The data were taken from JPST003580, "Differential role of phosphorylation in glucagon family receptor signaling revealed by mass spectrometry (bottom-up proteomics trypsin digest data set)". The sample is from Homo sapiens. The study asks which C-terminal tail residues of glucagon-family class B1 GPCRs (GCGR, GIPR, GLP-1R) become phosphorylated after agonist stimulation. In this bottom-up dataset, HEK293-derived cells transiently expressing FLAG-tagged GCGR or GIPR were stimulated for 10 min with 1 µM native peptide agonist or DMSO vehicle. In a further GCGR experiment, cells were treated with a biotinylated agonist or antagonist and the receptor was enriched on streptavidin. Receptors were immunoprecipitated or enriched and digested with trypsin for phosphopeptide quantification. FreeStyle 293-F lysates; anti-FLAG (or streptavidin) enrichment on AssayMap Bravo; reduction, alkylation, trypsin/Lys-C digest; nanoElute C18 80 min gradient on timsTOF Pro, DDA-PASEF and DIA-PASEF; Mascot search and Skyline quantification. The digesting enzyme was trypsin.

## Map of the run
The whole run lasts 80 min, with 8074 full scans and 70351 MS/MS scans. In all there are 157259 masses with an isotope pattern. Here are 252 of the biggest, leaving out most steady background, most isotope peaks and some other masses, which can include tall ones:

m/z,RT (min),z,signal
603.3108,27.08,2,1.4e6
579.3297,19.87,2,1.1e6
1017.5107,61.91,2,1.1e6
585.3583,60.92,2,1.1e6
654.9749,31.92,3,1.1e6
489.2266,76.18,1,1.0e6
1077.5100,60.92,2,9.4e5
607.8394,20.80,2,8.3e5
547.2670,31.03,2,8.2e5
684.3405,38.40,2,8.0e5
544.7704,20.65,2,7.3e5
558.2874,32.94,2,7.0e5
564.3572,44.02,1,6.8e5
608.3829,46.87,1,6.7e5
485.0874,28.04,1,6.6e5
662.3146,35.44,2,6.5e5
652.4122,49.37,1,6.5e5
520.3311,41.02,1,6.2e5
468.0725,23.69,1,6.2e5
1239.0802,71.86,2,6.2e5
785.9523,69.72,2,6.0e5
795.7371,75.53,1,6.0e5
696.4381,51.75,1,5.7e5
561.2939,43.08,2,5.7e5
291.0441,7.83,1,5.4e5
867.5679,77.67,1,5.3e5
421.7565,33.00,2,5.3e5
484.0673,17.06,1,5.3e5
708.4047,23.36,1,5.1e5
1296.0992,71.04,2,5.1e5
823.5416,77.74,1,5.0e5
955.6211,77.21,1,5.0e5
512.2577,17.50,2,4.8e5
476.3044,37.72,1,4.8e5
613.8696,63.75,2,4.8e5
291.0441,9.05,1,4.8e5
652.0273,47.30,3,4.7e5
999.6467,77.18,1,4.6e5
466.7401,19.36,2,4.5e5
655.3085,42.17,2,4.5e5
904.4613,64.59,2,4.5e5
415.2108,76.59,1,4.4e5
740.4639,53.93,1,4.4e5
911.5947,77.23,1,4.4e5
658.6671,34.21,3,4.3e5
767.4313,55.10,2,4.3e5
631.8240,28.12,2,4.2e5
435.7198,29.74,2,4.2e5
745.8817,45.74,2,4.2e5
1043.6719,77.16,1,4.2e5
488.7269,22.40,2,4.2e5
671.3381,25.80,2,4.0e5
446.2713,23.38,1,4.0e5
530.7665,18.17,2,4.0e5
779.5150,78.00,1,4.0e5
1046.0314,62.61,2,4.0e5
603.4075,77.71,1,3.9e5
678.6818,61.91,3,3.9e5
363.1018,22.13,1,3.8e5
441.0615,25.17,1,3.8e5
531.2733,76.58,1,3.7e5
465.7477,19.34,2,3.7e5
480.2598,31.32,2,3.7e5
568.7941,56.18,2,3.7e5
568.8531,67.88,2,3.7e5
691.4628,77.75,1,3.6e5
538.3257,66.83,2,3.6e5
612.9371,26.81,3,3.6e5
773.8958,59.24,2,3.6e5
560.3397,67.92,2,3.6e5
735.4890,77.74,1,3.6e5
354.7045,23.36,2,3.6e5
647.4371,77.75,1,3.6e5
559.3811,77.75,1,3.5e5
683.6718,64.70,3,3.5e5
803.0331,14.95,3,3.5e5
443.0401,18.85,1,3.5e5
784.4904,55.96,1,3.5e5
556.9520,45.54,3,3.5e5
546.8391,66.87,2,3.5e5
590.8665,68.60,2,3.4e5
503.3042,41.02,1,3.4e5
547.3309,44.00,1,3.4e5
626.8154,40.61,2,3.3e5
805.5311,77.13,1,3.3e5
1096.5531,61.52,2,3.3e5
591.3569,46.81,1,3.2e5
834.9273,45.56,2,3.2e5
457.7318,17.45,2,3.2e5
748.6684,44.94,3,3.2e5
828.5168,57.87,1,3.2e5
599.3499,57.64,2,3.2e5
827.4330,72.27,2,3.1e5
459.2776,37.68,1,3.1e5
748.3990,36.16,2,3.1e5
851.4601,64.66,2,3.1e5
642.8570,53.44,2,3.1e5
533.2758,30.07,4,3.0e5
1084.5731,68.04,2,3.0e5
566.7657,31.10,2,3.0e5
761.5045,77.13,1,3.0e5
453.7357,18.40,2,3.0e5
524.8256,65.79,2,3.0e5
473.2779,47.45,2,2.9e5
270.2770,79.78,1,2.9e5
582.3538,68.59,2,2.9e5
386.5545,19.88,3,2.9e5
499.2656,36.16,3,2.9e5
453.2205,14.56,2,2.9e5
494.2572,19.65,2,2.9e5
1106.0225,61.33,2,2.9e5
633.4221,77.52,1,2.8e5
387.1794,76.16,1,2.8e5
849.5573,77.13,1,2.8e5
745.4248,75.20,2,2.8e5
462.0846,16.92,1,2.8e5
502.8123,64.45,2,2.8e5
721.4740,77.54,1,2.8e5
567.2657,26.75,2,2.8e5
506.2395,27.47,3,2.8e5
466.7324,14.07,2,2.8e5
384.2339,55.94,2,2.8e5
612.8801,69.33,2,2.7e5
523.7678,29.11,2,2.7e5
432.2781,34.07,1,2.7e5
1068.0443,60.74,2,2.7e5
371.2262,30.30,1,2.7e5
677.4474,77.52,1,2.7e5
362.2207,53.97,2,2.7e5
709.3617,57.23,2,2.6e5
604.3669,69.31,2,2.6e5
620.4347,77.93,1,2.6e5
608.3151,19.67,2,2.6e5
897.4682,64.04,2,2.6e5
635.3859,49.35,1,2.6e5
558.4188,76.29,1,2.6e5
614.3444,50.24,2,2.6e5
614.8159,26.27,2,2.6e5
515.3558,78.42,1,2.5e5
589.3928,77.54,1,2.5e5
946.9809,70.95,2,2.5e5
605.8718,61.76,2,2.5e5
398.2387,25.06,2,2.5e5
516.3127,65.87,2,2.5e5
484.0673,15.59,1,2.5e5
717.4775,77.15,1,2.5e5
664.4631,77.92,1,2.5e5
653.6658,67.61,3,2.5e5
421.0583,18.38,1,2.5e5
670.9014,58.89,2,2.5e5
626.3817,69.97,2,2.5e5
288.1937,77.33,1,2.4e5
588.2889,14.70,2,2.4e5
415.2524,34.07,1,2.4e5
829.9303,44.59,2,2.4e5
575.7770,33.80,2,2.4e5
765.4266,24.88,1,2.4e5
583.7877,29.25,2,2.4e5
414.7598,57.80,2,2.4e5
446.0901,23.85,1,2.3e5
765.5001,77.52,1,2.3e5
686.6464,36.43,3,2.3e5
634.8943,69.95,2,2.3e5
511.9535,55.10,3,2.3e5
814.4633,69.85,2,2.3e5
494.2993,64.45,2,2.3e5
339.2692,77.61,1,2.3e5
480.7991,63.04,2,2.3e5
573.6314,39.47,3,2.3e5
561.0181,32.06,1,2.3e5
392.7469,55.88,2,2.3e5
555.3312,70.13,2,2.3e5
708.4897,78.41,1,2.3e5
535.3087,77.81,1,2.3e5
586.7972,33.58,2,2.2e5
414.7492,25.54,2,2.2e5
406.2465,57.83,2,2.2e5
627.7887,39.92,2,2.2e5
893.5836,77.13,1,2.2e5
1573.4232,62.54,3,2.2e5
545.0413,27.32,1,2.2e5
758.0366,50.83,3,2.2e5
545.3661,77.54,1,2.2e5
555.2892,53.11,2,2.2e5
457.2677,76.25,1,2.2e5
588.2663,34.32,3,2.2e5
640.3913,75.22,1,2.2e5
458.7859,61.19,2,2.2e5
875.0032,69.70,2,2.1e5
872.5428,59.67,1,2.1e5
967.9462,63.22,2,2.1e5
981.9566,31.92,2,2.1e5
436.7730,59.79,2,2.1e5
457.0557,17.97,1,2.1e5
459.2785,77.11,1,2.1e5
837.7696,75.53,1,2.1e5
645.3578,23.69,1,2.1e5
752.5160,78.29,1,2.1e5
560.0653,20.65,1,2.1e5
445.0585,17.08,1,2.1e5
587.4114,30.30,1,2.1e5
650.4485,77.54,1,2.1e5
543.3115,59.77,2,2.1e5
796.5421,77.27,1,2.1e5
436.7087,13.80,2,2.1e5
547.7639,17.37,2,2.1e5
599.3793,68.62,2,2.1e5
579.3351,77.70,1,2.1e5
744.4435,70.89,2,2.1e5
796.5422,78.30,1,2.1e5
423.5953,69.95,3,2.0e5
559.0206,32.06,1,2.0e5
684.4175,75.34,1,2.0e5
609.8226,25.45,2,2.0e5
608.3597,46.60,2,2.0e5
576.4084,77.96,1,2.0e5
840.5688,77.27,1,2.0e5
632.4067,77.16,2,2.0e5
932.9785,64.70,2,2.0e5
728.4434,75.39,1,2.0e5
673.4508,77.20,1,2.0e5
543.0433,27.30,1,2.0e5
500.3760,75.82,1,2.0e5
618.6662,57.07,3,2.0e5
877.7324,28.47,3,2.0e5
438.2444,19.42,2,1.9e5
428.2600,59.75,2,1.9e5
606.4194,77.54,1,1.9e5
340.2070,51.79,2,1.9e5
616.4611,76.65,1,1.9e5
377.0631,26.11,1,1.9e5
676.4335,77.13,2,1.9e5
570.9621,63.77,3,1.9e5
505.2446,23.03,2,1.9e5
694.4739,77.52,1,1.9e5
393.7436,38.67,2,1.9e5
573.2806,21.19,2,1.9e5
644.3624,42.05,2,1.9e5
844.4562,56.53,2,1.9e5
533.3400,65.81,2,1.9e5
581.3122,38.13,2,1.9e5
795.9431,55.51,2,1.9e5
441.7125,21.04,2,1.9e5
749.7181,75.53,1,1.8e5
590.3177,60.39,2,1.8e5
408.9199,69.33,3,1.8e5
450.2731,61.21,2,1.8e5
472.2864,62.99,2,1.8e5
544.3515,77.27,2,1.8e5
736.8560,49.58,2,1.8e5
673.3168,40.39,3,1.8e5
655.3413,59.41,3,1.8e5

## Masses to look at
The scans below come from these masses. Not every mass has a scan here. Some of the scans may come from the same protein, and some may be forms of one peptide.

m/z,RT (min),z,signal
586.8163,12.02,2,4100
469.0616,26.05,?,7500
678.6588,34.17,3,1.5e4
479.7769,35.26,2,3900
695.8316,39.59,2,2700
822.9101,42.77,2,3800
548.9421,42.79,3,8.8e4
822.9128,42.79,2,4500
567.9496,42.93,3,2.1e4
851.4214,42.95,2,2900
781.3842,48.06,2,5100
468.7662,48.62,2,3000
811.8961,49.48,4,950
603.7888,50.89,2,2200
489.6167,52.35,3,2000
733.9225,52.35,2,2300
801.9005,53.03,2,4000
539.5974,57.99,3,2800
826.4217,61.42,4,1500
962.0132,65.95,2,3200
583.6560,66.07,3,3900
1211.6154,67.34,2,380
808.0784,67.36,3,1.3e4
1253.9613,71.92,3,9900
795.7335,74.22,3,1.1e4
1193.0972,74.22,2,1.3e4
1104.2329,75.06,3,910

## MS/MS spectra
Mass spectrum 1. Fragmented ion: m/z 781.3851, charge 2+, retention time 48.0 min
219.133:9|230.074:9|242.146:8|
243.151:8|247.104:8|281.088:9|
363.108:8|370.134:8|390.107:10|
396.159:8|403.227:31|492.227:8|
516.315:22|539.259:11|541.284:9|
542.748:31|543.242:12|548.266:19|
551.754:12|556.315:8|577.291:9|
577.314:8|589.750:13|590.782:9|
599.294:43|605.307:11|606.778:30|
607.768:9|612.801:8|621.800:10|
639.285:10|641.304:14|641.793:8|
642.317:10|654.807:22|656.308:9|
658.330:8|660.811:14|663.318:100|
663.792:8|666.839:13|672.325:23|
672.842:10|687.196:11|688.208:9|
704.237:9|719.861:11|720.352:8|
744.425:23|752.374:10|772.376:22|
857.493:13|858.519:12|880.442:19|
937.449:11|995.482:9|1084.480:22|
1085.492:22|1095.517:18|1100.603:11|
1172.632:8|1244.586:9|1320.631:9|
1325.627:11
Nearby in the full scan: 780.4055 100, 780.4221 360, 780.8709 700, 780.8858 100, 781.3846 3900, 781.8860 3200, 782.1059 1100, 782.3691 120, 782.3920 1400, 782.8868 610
Ion assignments:
m/z 219.133: y2
m/z 1320.631: y12
m/z 660.811: y12^2
m/z 242.146: b2
m/z 605.307: b5
m/z 752.374: b6
m/z 880.442: b7
m/z 937.449: b8
m/z 1095.517: b10
m/z 548.266: b10^2
m/z 621.800: b11^2
m/z 672.325: b12^2
m/z 539.259: b10-18^2
m/z 612.801: b11-18^2
m/z 1325.627: b12-18
m/z 663.318: b12-18^2
m/z 719.861: b13-18^2
m/z 720.352: b13-17^2
m/z 577.314: a5
m/z 772.376: parent-18^2
Leading candidate: LQPHEFQGGTFTIS
Confidence: 0.99
Source protein: Dihydrolipoyllysine-residue acetyltransferase component of pyruvate dehydrogenase complex, mitochondrial (DLAT, P10515)

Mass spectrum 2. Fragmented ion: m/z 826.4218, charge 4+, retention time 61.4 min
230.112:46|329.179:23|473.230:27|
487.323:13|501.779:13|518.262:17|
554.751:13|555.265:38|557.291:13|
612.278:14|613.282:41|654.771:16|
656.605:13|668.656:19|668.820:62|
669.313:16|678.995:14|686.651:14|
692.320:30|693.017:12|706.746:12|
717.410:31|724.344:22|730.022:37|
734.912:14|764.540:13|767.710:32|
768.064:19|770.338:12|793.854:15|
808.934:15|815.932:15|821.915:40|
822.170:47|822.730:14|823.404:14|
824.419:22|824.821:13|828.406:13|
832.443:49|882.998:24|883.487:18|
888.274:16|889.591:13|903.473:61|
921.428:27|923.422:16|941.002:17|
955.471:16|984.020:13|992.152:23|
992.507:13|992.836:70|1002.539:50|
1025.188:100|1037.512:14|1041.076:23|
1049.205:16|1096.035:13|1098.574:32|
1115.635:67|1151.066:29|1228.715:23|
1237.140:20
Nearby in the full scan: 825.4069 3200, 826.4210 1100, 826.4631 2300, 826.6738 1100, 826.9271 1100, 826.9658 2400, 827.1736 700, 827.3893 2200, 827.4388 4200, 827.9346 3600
Ion assignments:
m/z 487.323: y4
m/z 717.410: y6
m/z 832.443: y7
m/z 903.473: y8
m/z 1002.539: y9
m/z 501.779: y9^2
m/z 1115.635: y10
m/z 1228.715: y11
m/z 882.998: y16^2
m/z 984.020: y18^2
m/z 992.152: y26^3
m/z 1025.188: y27^3
m/z 230.112: b2
m/z 329.179: b3
m/z 557.291: b5
m/z 473.230: b8^2
m/z 612.278: b10^2
m/z 668.820: b11^2
m/z 692.320: b18^3
m/z 730.022: b19^3
m/z 1151.066: b20^2
m/z 767.710: b20^3
m/z 824.419: b22^3
m/z 821.915: parent-18^4
m/z 822.170: parent-17^4
Leading candidate: (+57.02)-TAVIDHHNYDISDLGQHTLIVADTENLLK
Confidence: 0.50
Source protein: Dolichyl-diphosphooligosaccharide--protein glycosyltransferase 48 kDa subunit (DDOST, P39656), if the peptide is right

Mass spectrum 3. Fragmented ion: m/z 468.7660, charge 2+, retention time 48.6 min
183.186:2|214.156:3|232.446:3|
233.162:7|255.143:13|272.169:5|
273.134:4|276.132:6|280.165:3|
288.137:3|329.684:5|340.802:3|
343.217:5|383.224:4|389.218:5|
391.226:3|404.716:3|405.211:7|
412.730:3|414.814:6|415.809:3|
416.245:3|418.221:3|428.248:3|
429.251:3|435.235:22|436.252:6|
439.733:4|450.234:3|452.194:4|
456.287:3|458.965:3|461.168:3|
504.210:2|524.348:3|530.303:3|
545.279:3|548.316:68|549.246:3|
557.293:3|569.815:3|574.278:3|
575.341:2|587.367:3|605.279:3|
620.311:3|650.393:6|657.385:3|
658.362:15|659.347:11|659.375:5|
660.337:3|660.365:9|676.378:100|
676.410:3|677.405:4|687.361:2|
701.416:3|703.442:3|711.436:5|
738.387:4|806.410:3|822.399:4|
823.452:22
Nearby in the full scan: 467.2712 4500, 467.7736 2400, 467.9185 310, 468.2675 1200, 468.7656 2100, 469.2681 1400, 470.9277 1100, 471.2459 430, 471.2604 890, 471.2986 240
Ion assignments:
m/z 272.169: y2
m/z 435.235: y3
m/z 548.316: y4
m/z 676.378: y5
m/z 823.452: y6
m/z 389.218: b3
m/z 255.143: y2-17
m/z 659.347: y5-17
m/z 806.410: y6-17
m/z 233.162: a2
m/z 276.132: internal FQ
m/z 405.211: internal QLY
Leading candidate: LFQLYPR
Confidence: 0.95
Source protein: Large ribosomal subunit protein mL41 (MRPL41, Q8IXM3)

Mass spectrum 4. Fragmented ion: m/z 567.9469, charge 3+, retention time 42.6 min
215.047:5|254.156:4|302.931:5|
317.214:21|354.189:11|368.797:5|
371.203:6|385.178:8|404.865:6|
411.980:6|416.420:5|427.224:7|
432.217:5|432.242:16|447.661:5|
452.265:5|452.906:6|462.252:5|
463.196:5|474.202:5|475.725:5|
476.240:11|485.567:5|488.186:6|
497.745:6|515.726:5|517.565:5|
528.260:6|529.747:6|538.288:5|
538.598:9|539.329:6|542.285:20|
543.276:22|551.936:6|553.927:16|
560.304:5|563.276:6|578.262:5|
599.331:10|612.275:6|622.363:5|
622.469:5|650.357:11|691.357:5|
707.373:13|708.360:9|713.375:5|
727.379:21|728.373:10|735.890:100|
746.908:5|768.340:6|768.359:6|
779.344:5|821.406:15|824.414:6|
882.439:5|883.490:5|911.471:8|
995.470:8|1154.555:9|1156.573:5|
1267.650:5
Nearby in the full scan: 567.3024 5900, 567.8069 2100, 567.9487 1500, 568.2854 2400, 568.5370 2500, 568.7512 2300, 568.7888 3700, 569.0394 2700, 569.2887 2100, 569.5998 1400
Ion assignments:
m/z 432.242: y3
m/z 560.304: y4
m/z 707.373: y5
m/z 354.189: y5^2
m/z 821.406: y6
m/z 735.890: y12^2
m/z 768.340: b7
m/z 995.470: b9
m/z 542.285: y4-18
m/z 543.276: y4-17
m/z 727.379: y12-17^2
m/z 432.217: b8-18^2
m/z 650.357: internal PRPEGL
Leading candidate: AC(+57.02)PRPEGLNFQD(+57.02)LK
Confidence: 0.20
Other contenders: AC(+57.02)PRPEGLNFQDLK(+57.02) 0.15
Source protein: Replication protein A 32 kDa subunit (RPA2, P15927), if the peptide is right

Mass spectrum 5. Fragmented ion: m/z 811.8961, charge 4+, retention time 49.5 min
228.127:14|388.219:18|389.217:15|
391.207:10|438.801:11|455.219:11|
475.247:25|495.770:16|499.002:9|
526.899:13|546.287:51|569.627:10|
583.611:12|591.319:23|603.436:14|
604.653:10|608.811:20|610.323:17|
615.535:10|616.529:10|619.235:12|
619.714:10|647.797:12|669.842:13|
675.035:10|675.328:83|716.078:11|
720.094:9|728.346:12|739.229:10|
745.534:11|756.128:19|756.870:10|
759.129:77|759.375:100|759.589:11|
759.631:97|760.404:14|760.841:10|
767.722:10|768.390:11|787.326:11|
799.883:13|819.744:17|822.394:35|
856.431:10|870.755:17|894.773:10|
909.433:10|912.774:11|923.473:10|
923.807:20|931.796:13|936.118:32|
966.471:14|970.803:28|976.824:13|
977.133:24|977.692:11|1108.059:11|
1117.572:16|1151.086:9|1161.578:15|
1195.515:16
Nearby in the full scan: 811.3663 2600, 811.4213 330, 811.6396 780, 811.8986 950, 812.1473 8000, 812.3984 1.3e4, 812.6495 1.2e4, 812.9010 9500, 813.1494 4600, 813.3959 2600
Ion assignments: none
Leading candidate: unidentified

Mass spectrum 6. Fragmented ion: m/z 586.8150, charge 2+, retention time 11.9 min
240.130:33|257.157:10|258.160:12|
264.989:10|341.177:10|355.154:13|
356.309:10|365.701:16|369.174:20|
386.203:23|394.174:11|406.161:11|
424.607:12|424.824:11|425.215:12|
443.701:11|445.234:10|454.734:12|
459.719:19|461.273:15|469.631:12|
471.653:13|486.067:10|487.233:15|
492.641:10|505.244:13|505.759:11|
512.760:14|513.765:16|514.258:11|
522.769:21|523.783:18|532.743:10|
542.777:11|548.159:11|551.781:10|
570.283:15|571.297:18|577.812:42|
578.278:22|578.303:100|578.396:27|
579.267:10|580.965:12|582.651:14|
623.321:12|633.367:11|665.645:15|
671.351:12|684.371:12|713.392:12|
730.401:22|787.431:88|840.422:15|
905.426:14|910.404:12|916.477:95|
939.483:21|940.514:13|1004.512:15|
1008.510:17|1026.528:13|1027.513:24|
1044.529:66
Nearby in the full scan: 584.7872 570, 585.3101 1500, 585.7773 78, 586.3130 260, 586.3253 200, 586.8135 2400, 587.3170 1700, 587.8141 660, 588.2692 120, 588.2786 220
Ion assignments:
m/z 461.273: y4
m/z 633.367: y6
m/z 730.401: y7
m/z 365.701: y7^2
m/z 787.431: y8
m/z 916.477: y9
m/z 1044.529: y10
m/z 522.769: y10^2
m/z 257.157: b2
m/z 386.203: b3
m/z 840.422: b8
m/z 939.483: b9
m/z 1026.528: b10
m/z 513.765: b10^2
m/z 713.392: y7-17
m/z 1027.513: y10-17
m/z 514.258: y10-17^2
m/z 240.130: b2-17
m/z 369.174: b3-17
m/z 425.215: b4-18
m/z 1008.510: b10-18
m/z 505.244: b10-17^2
m/z 577.812: parent-18^2
m/z 578.303: parent-17^2
Leading candidate: KQEGPATQVSK
Confidence: 0.99
Source protein: Treacle protein (TCOF1, Q13428)

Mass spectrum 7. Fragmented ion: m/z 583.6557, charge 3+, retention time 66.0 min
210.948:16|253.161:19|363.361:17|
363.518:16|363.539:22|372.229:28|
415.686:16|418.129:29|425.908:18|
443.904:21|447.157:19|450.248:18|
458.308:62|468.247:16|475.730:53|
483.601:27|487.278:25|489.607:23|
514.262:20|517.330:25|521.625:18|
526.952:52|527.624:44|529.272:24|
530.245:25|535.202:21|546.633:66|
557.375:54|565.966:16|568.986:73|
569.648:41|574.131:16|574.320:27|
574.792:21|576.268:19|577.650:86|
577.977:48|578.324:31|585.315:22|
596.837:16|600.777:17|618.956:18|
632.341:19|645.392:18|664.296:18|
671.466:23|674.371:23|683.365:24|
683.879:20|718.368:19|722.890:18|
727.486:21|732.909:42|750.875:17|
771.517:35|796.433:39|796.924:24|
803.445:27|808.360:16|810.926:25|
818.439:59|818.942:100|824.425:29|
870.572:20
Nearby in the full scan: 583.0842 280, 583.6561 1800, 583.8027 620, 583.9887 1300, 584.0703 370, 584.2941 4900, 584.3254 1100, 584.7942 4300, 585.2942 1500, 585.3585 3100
Ion assignments:
m/z 458.308: y4
m/z 557.375: y5
m/z 771.517: y7
m/z 870.572: y8
m/z 683.365: y12^2
m/z 732.909: y13^2
m/z 526.952: y14^3
m/z 818.439: y15^2
m/z 664.296: b6
m/z 674.371: y12-18^2
m/z 577.650: parent-18^3
m/z 577.977: parent-17^3
m/z 818.942: y15^2 iso1
Leading candidate: IGNVEISQVTIVGIIR, carrying a calcium ion in place of two protons (+37.947 Da) at an undetermined site
Confidence: 0.90
Source protein: Replication protein A 32 kDa subunit (RPA2, P15927)

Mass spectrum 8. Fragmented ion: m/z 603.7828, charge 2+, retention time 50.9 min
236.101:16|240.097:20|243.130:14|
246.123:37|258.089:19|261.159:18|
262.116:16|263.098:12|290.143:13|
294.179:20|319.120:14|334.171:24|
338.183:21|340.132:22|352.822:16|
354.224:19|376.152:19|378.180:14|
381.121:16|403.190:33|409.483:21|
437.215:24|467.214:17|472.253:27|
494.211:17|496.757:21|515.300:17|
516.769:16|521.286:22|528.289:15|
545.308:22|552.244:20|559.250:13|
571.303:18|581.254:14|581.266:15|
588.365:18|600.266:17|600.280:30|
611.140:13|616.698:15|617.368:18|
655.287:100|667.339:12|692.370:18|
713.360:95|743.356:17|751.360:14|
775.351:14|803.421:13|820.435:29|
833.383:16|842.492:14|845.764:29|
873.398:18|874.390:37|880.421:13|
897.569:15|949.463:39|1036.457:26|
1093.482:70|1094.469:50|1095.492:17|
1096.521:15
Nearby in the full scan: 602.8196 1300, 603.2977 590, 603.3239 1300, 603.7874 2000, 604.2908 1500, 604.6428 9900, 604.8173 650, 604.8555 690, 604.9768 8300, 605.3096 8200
Ion assignments:
m/z 290.143: y2
m/z 437.215: y3
m/z 600.280: y4
m/z 713.360: y5
m/z 873.398: y6
m/z 1036.457: y7
m/z 1093.482: y8
m/z 334.171: b3
m/z 494.211: b4
m/z 381.121: internal GYC(+57.02)
Leading candidate: IGYC(+57.02)IYFDR
Confidence: 0.99
Source protein: Mitochondrial import receptor subunit TOM20 homolog (TOMM20, Q15388)

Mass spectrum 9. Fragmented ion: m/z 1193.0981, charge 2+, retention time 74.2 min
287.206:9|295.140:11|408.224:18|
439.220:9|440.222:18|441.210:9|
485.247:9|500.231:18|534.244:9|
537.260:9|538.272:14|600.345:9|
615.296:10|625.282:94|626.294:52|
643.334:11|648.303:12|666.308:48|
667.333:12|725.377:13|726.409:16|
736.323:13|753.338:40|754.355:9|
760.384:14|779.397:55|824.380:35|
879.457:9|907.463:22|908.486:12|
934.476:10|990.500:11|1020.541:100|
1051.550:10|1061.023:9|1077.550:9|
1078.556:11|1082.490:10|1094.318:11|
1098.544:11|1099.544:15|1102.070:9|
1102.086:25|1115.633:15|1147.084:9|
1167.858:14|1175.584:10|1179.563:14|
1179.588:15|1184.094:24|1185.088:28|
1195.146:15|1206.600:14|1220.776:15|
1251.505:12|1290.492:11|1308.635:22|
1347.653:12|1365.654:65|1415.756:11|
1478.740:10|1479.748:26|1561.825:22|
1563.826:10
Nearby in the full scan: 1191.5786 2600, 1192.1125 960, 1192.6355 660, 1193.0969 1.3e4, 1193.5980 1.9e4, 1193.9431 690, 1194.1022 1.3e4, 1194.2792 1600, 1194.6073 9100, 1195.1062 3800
Ion assignments:
m/z 439.220: y3
m/z 625.282: y5
m/z 753.338: y6
m/z 824.380: y7
m/z 1179.588: y10
m/z 1308.635: y11
m/z 1365.654: y12
m/z 1478.740: y13
m/z 295.140: b2
m/z 408.224: b3
m/z 537.260: b4
m/z 666.308: b5
m/z 779.397: b6
m/z 907.463: b7
m/z 1020.541: b8
m/z 1077.550: b9
m/z 1206.600: b10
m/z 1561.825: b13
m/z 736.323: y6-17
m/z 1347.653: y12-18
m/z 648.303: b5-18
m/z 879.457: a7
m/z 1184.094: parent-18^2
m/z 1078.556: b9 iso1
Leading candidate: FFLEEIQLGEELLAQGEYEK
Confidence: 0.99
Source protein: Mitochondrial import receptor subunit TOM20 homolog (TOMM20, Q15388)

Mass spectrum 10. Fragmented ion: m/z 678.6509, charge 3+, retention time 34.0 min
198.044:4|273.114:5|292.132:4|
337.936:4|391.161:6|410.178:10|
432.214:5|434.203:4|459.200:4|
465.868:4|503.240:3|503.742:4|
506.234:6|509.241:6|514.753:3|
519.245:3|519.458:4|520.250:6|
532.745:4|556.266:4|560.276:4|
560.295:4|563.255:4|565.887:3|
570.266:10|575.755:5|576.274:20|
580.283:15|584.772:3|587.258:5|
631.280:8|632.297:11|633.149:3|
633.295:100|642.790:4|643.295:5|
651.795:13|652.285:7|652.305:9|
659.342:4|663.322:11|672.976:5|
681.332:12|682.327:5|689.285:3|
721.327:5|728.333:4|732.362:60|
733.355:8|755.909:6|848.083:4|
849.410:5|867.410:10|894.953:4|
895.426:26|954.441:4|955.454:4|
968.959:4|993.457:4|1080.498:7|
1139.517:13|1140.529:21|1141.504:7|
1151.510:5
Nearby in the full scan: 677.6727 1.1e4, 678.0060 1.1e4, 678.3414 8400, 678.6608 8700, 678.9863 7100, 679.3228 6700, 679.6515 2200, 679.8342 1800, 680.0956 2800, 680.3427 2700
Ion assignments: none
Leading candidate: no peptide assigned

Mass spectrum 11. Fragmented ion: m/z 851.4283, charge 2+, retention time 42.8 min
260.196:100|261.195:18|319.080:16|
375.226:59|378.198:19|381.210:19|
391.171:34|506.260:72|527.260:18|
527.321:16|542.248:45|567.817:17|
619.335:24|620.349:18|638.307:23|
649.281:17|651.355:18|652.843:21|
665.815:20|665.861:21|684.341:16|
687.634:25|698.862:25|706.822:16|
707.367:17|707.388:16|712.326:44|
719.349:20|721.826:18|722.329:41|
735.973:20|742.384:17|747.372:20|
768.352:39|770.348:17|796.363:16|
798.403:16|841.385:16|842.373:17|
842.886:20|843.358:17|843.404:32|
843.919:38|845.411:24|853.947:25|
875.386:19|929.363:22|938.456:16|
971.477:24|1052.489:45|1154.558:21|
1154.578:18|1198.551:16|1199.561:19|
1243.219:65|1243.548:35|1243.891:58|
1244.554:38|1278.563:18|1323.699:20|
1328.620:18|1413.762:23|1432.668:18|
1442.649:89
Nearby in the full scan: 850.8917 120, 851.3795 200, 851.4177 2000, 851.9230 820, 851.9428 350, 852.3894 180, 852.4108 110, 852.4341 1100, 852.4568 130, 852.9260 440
Ion assignments:
m/z 260.196: y2
m/z 375.226: y3
m/z 1413.762: y12
m/z 707.388: y12^2
m/z 542.248: b4
m/z 768.352: b6
m/z 938.456: b8
m/z 1052.489: b9
m/z 1199.561: b10
m/z 1442.649: b12
m/z 721.826: b12^2
m/z 747.372: y6-17
m/z 698.862: y12-17^2
Leading candidate: (+57.02)-AC(+57.02)PRPEGLNFQDLK
Confidence: 0.85
Source protein: Replication protein A 32 kDa subunit (RPA2, P15927)

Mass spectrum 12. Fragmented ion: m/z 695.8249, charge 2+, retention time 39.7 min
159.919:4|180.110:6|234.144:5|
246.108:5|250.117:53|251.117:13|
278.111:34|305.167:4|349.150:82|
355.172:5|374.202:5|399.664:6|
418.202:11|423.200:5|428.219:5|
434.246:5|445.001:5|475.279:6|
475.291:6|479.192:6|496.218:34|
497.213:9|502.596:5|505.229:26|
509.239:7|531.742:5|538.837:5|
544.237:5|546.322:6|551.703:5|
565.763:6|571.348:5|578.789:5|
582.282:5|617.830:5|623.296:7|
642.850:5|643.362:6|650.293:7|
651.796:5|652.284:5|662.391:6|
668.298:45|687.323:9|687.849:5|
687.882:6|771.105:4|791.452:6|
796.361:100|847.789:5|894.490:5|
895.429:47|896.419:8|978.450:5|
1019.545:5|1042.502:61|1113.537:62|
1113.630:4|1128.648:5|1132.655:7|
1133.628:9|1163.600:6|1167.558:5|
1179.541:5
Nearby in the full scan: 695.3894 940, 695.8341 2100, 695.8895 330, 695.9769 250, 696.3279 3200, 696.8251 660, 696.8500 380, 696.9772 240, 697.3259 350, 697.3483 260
Ion assignments:
m/z 418.202: y3
m/z 505.229: y4
m/z 668.298: y5
m/z 796.361: y6
m/z 895.429: y7
m/z 1042.502: y8
m/z 1113.537: y9
m/z 278.111: b2
m/z 349.150: b3
m/z 496.218: b4
m/z 650.293: y5-18
m/z 250.117: a2
m/z 687.323: parent-17^2
Leading candidate: (+57.02)-GYAFVQYSNER
Confidence: 0.70
Source protein: RNA-binding protein Raly (RALY, Q9UKM9), if the peptide is right

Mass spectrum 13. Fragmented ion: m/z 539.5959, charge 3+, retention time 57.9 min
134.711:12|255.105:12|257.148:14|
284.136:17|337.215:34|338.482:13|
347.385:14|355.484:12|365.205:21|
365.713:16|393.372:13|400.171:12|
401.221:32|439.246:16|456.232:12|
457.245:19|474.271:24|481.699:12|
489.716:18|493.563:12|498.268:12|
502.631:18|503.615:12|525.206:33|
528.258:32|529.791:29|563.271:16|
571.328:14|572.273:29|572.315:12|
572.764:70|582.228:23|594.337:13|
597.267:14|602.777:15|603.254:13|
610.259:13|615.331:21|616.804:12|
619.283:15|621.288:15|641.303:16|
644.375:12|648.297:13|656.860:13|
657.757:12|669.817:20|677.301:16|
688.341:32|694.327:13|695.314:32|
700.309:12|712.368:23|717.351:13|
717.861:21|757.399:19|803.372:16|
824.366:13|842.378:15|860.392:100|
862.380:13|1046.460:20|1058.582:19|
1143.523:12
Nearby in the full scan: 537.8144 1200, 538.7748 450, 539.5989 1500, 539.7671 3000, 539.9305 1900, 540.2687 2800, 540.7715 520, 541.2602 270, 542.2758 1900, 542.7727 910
Ion assignments: none
Leading candidate: none found

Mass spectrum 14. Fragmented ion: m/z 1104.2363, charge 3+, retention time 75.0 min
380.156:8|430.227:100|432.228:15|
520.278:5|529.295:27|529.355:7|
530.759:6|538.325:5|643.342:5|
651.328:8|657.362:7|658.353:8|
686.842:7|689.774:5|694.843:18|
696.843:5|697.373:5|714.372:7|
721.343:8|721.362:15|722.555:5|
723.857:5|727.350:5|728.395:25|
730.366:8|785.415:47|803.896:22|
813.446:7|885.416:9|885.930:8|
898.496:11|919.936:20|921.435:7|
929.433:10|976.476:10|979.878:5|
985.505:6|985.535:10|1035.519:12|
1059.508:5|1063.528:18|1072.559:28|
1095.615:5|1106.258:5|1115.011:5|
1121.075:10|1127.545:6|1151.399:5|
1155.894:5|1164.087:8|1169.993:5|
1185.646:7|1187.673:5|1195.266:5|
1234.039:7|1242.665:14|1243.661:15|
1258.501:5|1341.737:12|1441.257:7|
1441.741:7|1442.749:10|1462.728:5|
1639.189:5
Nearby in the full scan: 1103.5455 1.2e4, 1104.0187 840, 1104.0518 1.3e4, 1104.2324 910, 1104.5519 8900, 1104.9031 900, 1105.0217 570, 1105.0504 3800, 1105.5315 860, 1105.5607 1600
Ion assignments:
m/z 430.227: y4
m/z 529.295: y5
m/z 657.362: y6
m/z 728.395: y7
m/z 785.415: y8
m/z 898.496: y9
m/z 985.535: y10
m/z 1072.559: y11
m/z 1185.646: y12
m/z 1242.665: y13
m/z 1341.737: y14
m/z 697.373: b6
m/z 1059.508: b9
m/z 651.328: b11^2
m/z 694.843: b12^2
m/z 730.366: b13^2
m/z 803.896: b14^2
m/z 885.416: b15^2
m/z 985.505: b17^2
m/z 1063.528: b19^2
m/z 1441.257: b27^2
m/z 721.362: b13-18^2
m/z 919.936: b16-18^2
m/z 976.476: b17-18^2
m/z 1243.661: y13 iso1
Leading candidate: (+57.02)-ASLDRPFTNLESAFYSIVGLSSLGAQVPDAK
Confidence: 0.60
Source protein: Dolichyl-diphosphooligosaccharide--protein glycosyltransferase subunit 2 (RPN2, P04844), if the peptide is right

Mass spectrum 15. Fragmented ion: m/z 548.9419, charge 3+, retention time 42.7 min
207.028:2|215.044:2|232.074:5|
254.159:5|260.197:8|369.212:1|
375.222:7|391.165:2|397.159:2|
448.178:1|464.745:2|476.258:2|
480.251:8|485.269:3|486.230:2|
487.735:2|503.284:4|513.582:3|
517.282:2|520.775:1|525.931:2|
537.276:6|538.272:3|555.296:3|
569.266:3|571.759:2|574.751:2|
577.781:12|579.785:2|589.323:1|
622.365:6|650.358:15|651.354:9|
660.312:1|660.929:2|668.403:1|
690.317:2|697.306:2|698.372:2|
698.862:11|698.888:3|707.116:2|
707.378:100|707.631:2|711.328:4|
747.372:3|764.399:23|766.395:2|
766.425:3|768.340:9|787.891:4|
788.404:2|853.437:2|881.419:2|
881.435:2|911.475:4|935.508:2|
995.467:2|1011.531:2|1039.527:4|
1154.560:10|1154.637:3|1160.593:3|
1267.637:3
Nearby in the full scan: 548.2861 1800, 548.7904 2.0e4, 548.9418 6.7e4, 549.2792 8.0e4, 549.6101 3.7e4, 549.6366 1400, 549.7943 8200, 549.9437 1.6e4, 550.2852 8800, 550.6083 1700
Compared with scan 11, the neutral mass is about 57.04 Da lighter. Shared peaks include that scan's y2, y3 and y12^2. Moved by the same mass: scan 11's b6 to 711.328, b8 to 881.435, b9 to 995.467.
Ion assignments:
m/z 260.197: y2
m/z 375.222: y3
m/z 503.284: y4
m/z 650.358: y5
m/z 764.399: y6
m/z 1160.593: y10
m/z 707.378: y12^2
m/z 232.074: b2
m/z 711.328: b6
m/z 768.340: b7
m/z 881.435: b8
m/z 995.467: b9
m/z 485.269: y4-18
m/z 747.372: y6-17
m/z 698.372: y12-18^2
m/z 698.862: y12-17^2
m/z 853.437: a8
m/z 254.159: internal PR
m/z 537.276: internal PRPEG
Leading candidate: AC(+57.02)PRPEGLNFQDLK
Confidence: 0.99
Source protein: Replication protein A 32 kDa subunit (RPA2, P15927)

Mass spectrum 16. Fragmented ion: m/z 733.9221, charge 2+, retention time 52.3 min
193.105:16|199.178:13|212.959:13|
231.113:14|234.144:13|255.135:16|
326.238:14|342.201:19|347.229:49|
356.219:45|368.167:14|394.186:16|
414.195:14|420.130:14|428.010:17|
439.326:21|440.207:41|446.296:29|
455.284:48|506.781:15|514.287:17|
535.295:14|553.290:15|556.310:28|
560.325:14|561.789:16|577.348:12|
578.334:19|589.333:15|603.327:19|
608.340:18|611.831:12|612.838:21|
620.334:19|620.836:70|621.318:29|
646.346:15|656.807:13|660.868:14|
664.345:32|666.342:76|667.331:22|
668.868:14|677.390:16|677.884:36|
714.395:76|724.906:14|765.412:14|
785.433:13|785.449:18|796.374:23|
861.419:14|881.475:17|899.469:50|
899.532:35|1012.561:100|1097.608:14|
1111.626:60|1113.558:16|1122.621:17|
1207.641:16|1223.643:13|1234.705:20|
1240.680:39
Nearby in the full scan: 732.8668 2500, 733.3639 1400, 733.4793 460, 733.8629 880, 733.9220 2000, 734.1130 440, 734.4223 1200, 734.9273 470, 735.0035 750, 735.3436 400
Ion assignments:
m/z 234.144: y2
m/z 347.229: y3
m/z 446.296: y4
m/z 714.395: y6
m/z 785.433: y7
m/z 899.469: y8
m/z 1012.561: y9
m/z 506.781: y9^2
m/z 1111.626: y10
m/z 556.310: y10^2
m/z 1240.680: y11
m/z 620.836: y11^2
m/z 677.390: y12^2
m/z 356.219: b3
m/z 455.284: b4
m/z 660.868: b12^2
m/z 881.475: y8-18
m/z 1223.643: y11-17
m/z 611.831: y11-18^2
m/z 668.868: y12-17^2
m/z 608.340: b11-18^2
m/z 199.178: a2
m/z 724.906: parent-18^2
m/z 342.201: internal LEV
Leading candidate: ILEVINAHMVLSK
Confidence: 0.99
Source protein: Replication protein A 32 kDa subunit (RPA2, P15927)

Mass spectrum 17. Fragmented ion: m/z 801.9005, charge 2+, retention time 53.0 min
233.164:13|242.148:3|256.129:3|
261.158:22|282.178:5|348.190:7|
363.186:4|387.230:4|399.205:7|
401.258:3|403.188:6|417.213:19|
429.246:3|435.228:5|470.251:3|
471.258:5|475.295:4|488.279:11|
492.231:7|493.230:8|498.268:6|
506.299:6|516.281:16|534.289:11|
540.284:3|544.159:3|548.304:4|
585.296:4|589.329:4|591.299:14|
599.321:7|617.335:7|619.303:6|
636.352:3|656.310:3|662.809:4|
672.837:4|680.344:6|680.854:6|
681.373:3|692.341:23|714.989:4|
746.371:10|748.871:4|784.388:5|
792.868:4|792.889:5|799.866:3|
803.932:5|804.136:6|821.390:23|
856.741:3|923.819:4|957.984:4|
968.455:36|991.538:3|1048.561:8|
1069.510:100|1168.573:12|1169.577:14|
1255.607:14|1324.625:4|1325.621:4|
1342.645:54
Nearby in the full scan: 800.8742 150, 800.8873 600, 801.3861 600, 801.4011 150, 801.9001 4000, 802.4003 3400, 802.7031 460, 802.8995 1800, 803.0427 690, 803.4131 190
Ion assignments:
m/z 363.186: y3
m/z 492.231: y4
m/z 591.299: y5
m/z 692.341: y6
m/z 821.390: y7
m/z 968.455: y8
m/z 1069.510: y9
m/z 1168.573: y10
m/z 1255.607: y11
m/z 1342.645: y12
m/z 261.158: b2
m/z 348.190: b3
m/z 435.228: b4
m/z 534.289: b5
m/z 619.303: y11-18^2
m/z 1324.625: y12-18
m/z 1325.621: y12-17
m/z 662.809: y12-18^2
m/z 417.213: b4-18
m/z 516.281: b5-18
m/z 617.335: b6-18
m/z 233.164: a2
m/z 506.299: a5
m/z 792.889: parent-18^2
m/z 1169.577: y10 iso1
Leading candidate: LFSSVTFETVEESK
Confidence: 0.99
Source protein: Exportin-5 (XPO5, Q9HAV4)

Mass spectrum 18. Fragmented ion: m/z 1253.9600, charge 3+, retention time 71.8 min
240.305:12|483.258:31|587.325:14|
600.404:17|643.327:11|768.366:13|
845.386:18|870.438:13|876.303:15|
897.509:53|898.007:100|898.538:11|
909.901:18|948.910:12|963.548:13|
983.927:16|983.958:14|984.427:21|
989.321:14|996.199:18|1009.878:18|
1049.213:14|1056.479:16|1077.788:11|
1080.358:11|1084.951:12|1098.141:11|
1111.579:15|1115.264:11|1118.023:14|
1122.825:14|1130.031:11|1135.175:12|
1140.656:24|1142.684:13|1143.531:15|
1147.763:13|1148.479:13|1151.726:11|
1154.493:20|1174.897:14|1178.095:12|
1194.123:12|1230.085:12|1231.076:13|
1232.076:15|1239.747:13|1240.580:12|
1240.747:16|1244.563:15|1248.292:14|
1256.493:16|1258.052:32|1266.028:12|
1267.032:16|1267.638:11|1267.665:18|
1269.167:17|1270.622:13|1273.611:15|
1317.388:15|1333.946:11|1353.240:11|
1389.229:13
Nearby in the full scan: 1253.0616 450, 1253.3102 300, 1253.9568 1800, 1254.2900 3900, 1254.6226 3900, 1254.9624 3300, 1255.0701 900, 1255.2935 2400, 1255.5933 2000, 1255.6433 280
Ion assignments:
m/z 600.404: y5
m/z 1140.656: y10
m/z 1239.747: y11
m/z 897.509: y17^2
m/z 1194.123: y23^2
m/z 1267.665: y24^2
m/z 483.258: b5
m/z 768.366: b8
m/z 984.427: b10
m/z 1248.292: parent-17^3
m/z 898.007: y17^2 iso1
m/z 1240.747: y11 iso1
Leading candidate: APISNPGMSEAGNFGGNSFMPAN(+0.98)GLTVAQNQVLNLIK
Confidence: 0.55
Source protein: Replication protein A 32 kDa subunit (RPA2, P15927), if the peptide is right

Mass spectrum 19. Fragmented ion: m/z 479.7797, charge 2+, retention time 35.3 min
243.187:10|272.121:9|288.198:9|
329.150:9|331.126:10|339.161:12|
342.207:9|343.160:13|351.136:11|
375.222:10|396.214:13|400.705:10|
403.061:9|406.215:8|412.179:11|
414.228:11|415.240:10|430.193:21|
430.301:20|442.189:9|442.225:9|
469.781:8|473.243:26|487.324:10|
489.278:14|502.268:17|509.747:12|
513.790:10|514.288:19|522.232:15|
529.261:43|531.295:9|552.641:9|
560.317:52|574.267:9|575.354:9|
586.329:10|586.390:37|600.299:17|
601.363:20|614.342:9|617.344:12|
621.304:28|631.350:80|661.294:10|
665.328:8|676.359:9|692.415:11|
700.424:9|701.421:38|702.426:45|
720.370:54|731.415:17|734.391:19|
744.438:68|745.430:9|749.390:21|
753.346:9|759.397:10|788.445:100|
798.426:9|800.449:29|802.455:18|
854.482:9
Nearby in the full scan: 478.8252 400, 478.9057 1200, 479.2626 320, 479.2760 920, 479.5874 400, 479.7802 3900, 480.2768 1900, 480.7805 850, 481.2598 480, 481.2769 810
Ion assignments:
m/z 430.301: y4
m/z 586.390: y6
m/z 701.421: y7
m/z 788.445: y8
m/z 430.193: b4
m/z 529.261: b5
m/z 600.299: b6
m/z 342.207: y7-18^2
m/z 412.179: b4-18
m/z 343.160: internal DGVA
Leading candidate: (+57.02)-LSDGVAVLK
Confidence: 0.90
Source protein: 60 kDa heat shock protein, mitochondrial (HSPD1, P10809)

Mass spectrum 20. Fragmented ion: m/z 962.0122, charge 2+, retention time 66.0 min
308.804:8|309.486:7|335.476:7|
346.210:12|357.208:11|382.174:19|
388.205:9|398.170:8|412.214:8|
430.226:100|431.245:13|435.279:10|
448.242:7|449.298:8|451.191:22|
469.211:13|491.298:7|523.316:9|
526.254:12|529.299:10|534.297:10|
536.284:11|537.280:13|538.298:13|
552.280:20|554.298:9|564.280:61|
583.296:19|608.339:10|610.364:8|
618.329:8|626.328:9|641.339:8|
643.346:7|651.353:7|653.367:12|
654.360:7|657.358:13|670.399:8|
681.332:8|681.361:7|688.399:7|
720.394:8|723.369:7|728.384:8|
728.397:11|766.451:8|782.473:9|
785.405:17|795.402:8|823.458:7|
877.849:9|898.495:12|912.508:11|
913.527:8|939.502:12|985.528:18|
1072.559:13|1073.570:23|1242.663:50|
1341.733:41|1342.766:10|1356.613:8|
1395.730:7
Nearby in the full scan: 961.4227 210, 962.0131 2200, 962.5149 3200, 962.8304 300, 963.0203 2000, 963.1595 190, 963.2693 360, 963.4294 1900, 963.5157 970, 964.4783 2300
Ion assignments:
m/z 430.226: y4
m/z 529.299: y5
m/z 657.358: y6
m/z 728.397: y7
m/z 785.405: y8
m/z 898.495: y9
m/z 985.528: y10
m/z 1072.559: y11
m/z 1242.663: y13
m/z 1341.733: y14
m/z 382.174: b3
m/z 469.211: b4
m/z 681.361: b6
m/z 412.214: y4-18
m/z 451.191: b4-18
m/z 564.280: b5-18
m/z 653.367: a6
m/z 398.170: internal FYS
Leading candidate: AFYSIVGLSSLGAQVPDAK
Confidence: 0.99
Source protein: Dolichyl-diphosphooligosaccharide--protein glycosyltransferase subunit 2 (RPN2, P04844)

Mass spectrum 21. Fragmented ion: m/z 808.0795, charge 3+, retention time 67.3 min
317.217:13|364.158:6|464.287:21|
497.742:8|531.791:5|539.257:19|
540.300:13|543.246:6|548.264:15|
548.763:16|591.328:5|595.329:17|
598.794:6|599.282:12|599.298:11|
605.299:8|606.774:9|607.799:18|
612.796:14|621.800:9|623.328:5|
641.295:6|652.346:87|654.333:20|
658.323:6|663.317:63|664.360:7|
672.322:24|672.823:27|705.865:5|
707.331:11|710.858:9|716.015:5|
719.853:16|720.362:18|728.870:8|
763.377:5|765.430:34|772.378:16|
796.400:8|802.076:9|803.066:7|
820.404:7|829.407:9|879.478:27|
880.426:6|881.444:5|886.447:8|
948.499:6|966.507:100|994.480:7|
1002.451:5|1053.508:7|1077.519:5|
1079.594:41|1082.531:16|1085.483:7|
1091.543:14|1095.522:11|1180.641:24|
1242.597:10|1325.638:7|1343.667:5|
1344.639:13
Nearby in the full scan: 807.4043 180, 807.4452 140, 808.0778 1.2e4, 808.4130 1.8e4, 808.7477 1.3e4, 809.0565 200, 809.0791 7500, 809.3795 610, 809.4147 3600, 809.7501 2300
Compared with scan 1, this peptide measures about 860.46 Da heavier. The peaks in common include that scan's b5, b7, b10, b10^2, b11^2 and b12^2. Moved by the same mass: scan 1's y2 to 1079.594 (y10 here).
Ion assignments:
m/z 317.217: y3
m/z 464.287: y4
m/z 595.329: y5
m/z 652.346: y6
m/z 765.430: y7
m/z 879.478: y8
m/z 966.507: y9
m/z 1079.594: y10
m/z 540.300: y10^2
m/z 1180.641: y11
m/z 664.360: y12^2
m/z 605.299: b5
m/z 880.426: b7
m/z 994.480: b9
m/z 497.742: b9^2
m/z 1095.522: b10
m/z 548.264: b10^2
m/z 1242.597: b11
m/z 621.800: b11^2
m/z 672.322: b12^2
m/z 728.870: b13^2
m/z 772.378: b14^2
m/z 829.407: b15^2
m/z 1053.508: b19^2
m/z 948.499: y9-18
m/z 531.791: y10-17^2
m/z 705.865: y13-18^2
m/z 1082.531: y20-17^2
m/z 1077.519: b10-18
m/z 539.257: b10-18^2
m/z 612.796: b11-18^2
m/z 1325.638: b12-18
m/z 663.317: b12-18^2
m/z 719.853: b13-18^2
m/z 720.362: b13-17^2
m/z 763.377: b14-18^2
m/z 820.404: b15-18^2
m/z 802.076: parent-18^3
m/z 548.763: b10^2 iso1
m/z 672.823: b12^2 iso1
Leading candidate: LQPHEFQGGTFTISNLGMFGIK
Confidence: 0.99
Source protein: Dihydrolipoyllysine-residue acetyltransferase component of pyruvate dehydrogenase complex, mitochondrial (DLAT, P10515)

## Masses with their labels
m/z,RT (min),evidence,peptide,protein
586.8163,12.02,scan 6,KQEGPATQVSK,TCOF1
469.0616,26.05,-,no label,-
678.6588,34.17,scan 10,no label,-
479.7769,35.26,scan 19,(+57.02)-LSDGVAVLK,HSPD1
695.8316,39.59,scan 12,(+57.02)-GYAFVQYSNER (uncertain),"RALY, if the peptide is right"
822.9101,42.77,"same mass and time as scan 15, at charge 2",AC(+57.02)PRPEGLNFQDLK,RPA2
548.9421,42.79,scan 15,AC(+57.02)PRPEGLNFQDLK,RPA2
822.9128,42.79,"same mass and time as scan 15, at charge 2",AC(+57.02)PRPEGLNFQDLK,RPA2
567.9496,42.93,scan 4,AC(+57.02)PRPEGLNFQD(+57.02)LK (only a guess),"RPA2, if the peptide is right"
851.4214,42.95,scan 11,(+57.02)-AC(+57.02)PRPEGLNFQDLK,RPA2
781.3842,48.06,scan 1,LQPHEFQGGTFTIS,DLAT
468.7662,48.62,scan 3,LFQLYPR,MRPL41
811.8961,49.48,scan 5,no label,-
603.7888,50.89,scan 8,IGYC(+57.02)IYFDR,TOMM20
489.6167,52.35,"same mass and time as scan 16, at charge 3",ILEVINAHMVLSK,RPA2
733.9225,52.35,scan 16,ILEVINAHMVLSK,RPA2
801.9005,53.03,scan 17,LFSSVTFETVEESK,XPO5
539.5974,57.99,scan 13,no label,-
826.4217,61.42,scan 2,(+57.02)-TAVIDHHNYDISDLGQHTLIVADTENLLK (only a guess),"DDOST, if the peptide is right"
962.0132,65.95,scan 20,AFYSIVGLSSLGAQVPDAK,RPN2
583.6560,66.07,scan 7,"IGNVEISQVTIVGIIR plus a calcium ion in place of two protons (+37.947 Da), site not determined",RPA2
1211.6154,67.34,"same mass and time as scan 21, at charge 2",LQPHEFQGGTFTISNLGMFGIK,DLAT
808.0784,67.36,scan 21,LQPHEFQGGTFTISNLGMFGIK,DLAT
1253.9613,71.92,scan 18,APISNPGMSEAGNFGGNSFMPAN(+0.98)GLTVAQNQVLNLIK (uncertain),"RPA2, if the peptide is right"
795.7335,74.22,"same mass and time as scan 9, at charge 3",FFLEEIQLGEELLAQGEYEK,TOMM20
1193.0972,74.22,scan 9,FFLEEIQLGEELLAQGEYEK,TOMM20
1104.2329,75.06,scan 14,(+57.02)-ASLDRPFTNLESAFYSIVGLSSLGAQVPDAK (uncertain),"RPN2, if the peptide is right"

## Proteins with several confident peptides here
- Scans 1 and 21: 2 peptides of Dihydrolipoyllysine-residue acetyltransferase component of pyruvate dehydrogenase complex, mitochondrial (DLAT, P10515). These scans cover residues 553-574 of its 647 residues.
- Scans 7, 11, 15 and 16: 3 peptides of Replication protein A 32 kDa subunit (RPA2, P15927). These scans cover residues 66-81, 159-171 and 218-231 of its 270 residues. Scans 4 and 18 may belong here too.
- Scans 8 and 9: 2 peptides of Mitochondrial import receptor subunit TOM20 homolog (TOMM20, Q15388). These scans cover residues 18-26 and 69-88 of its 145 residues.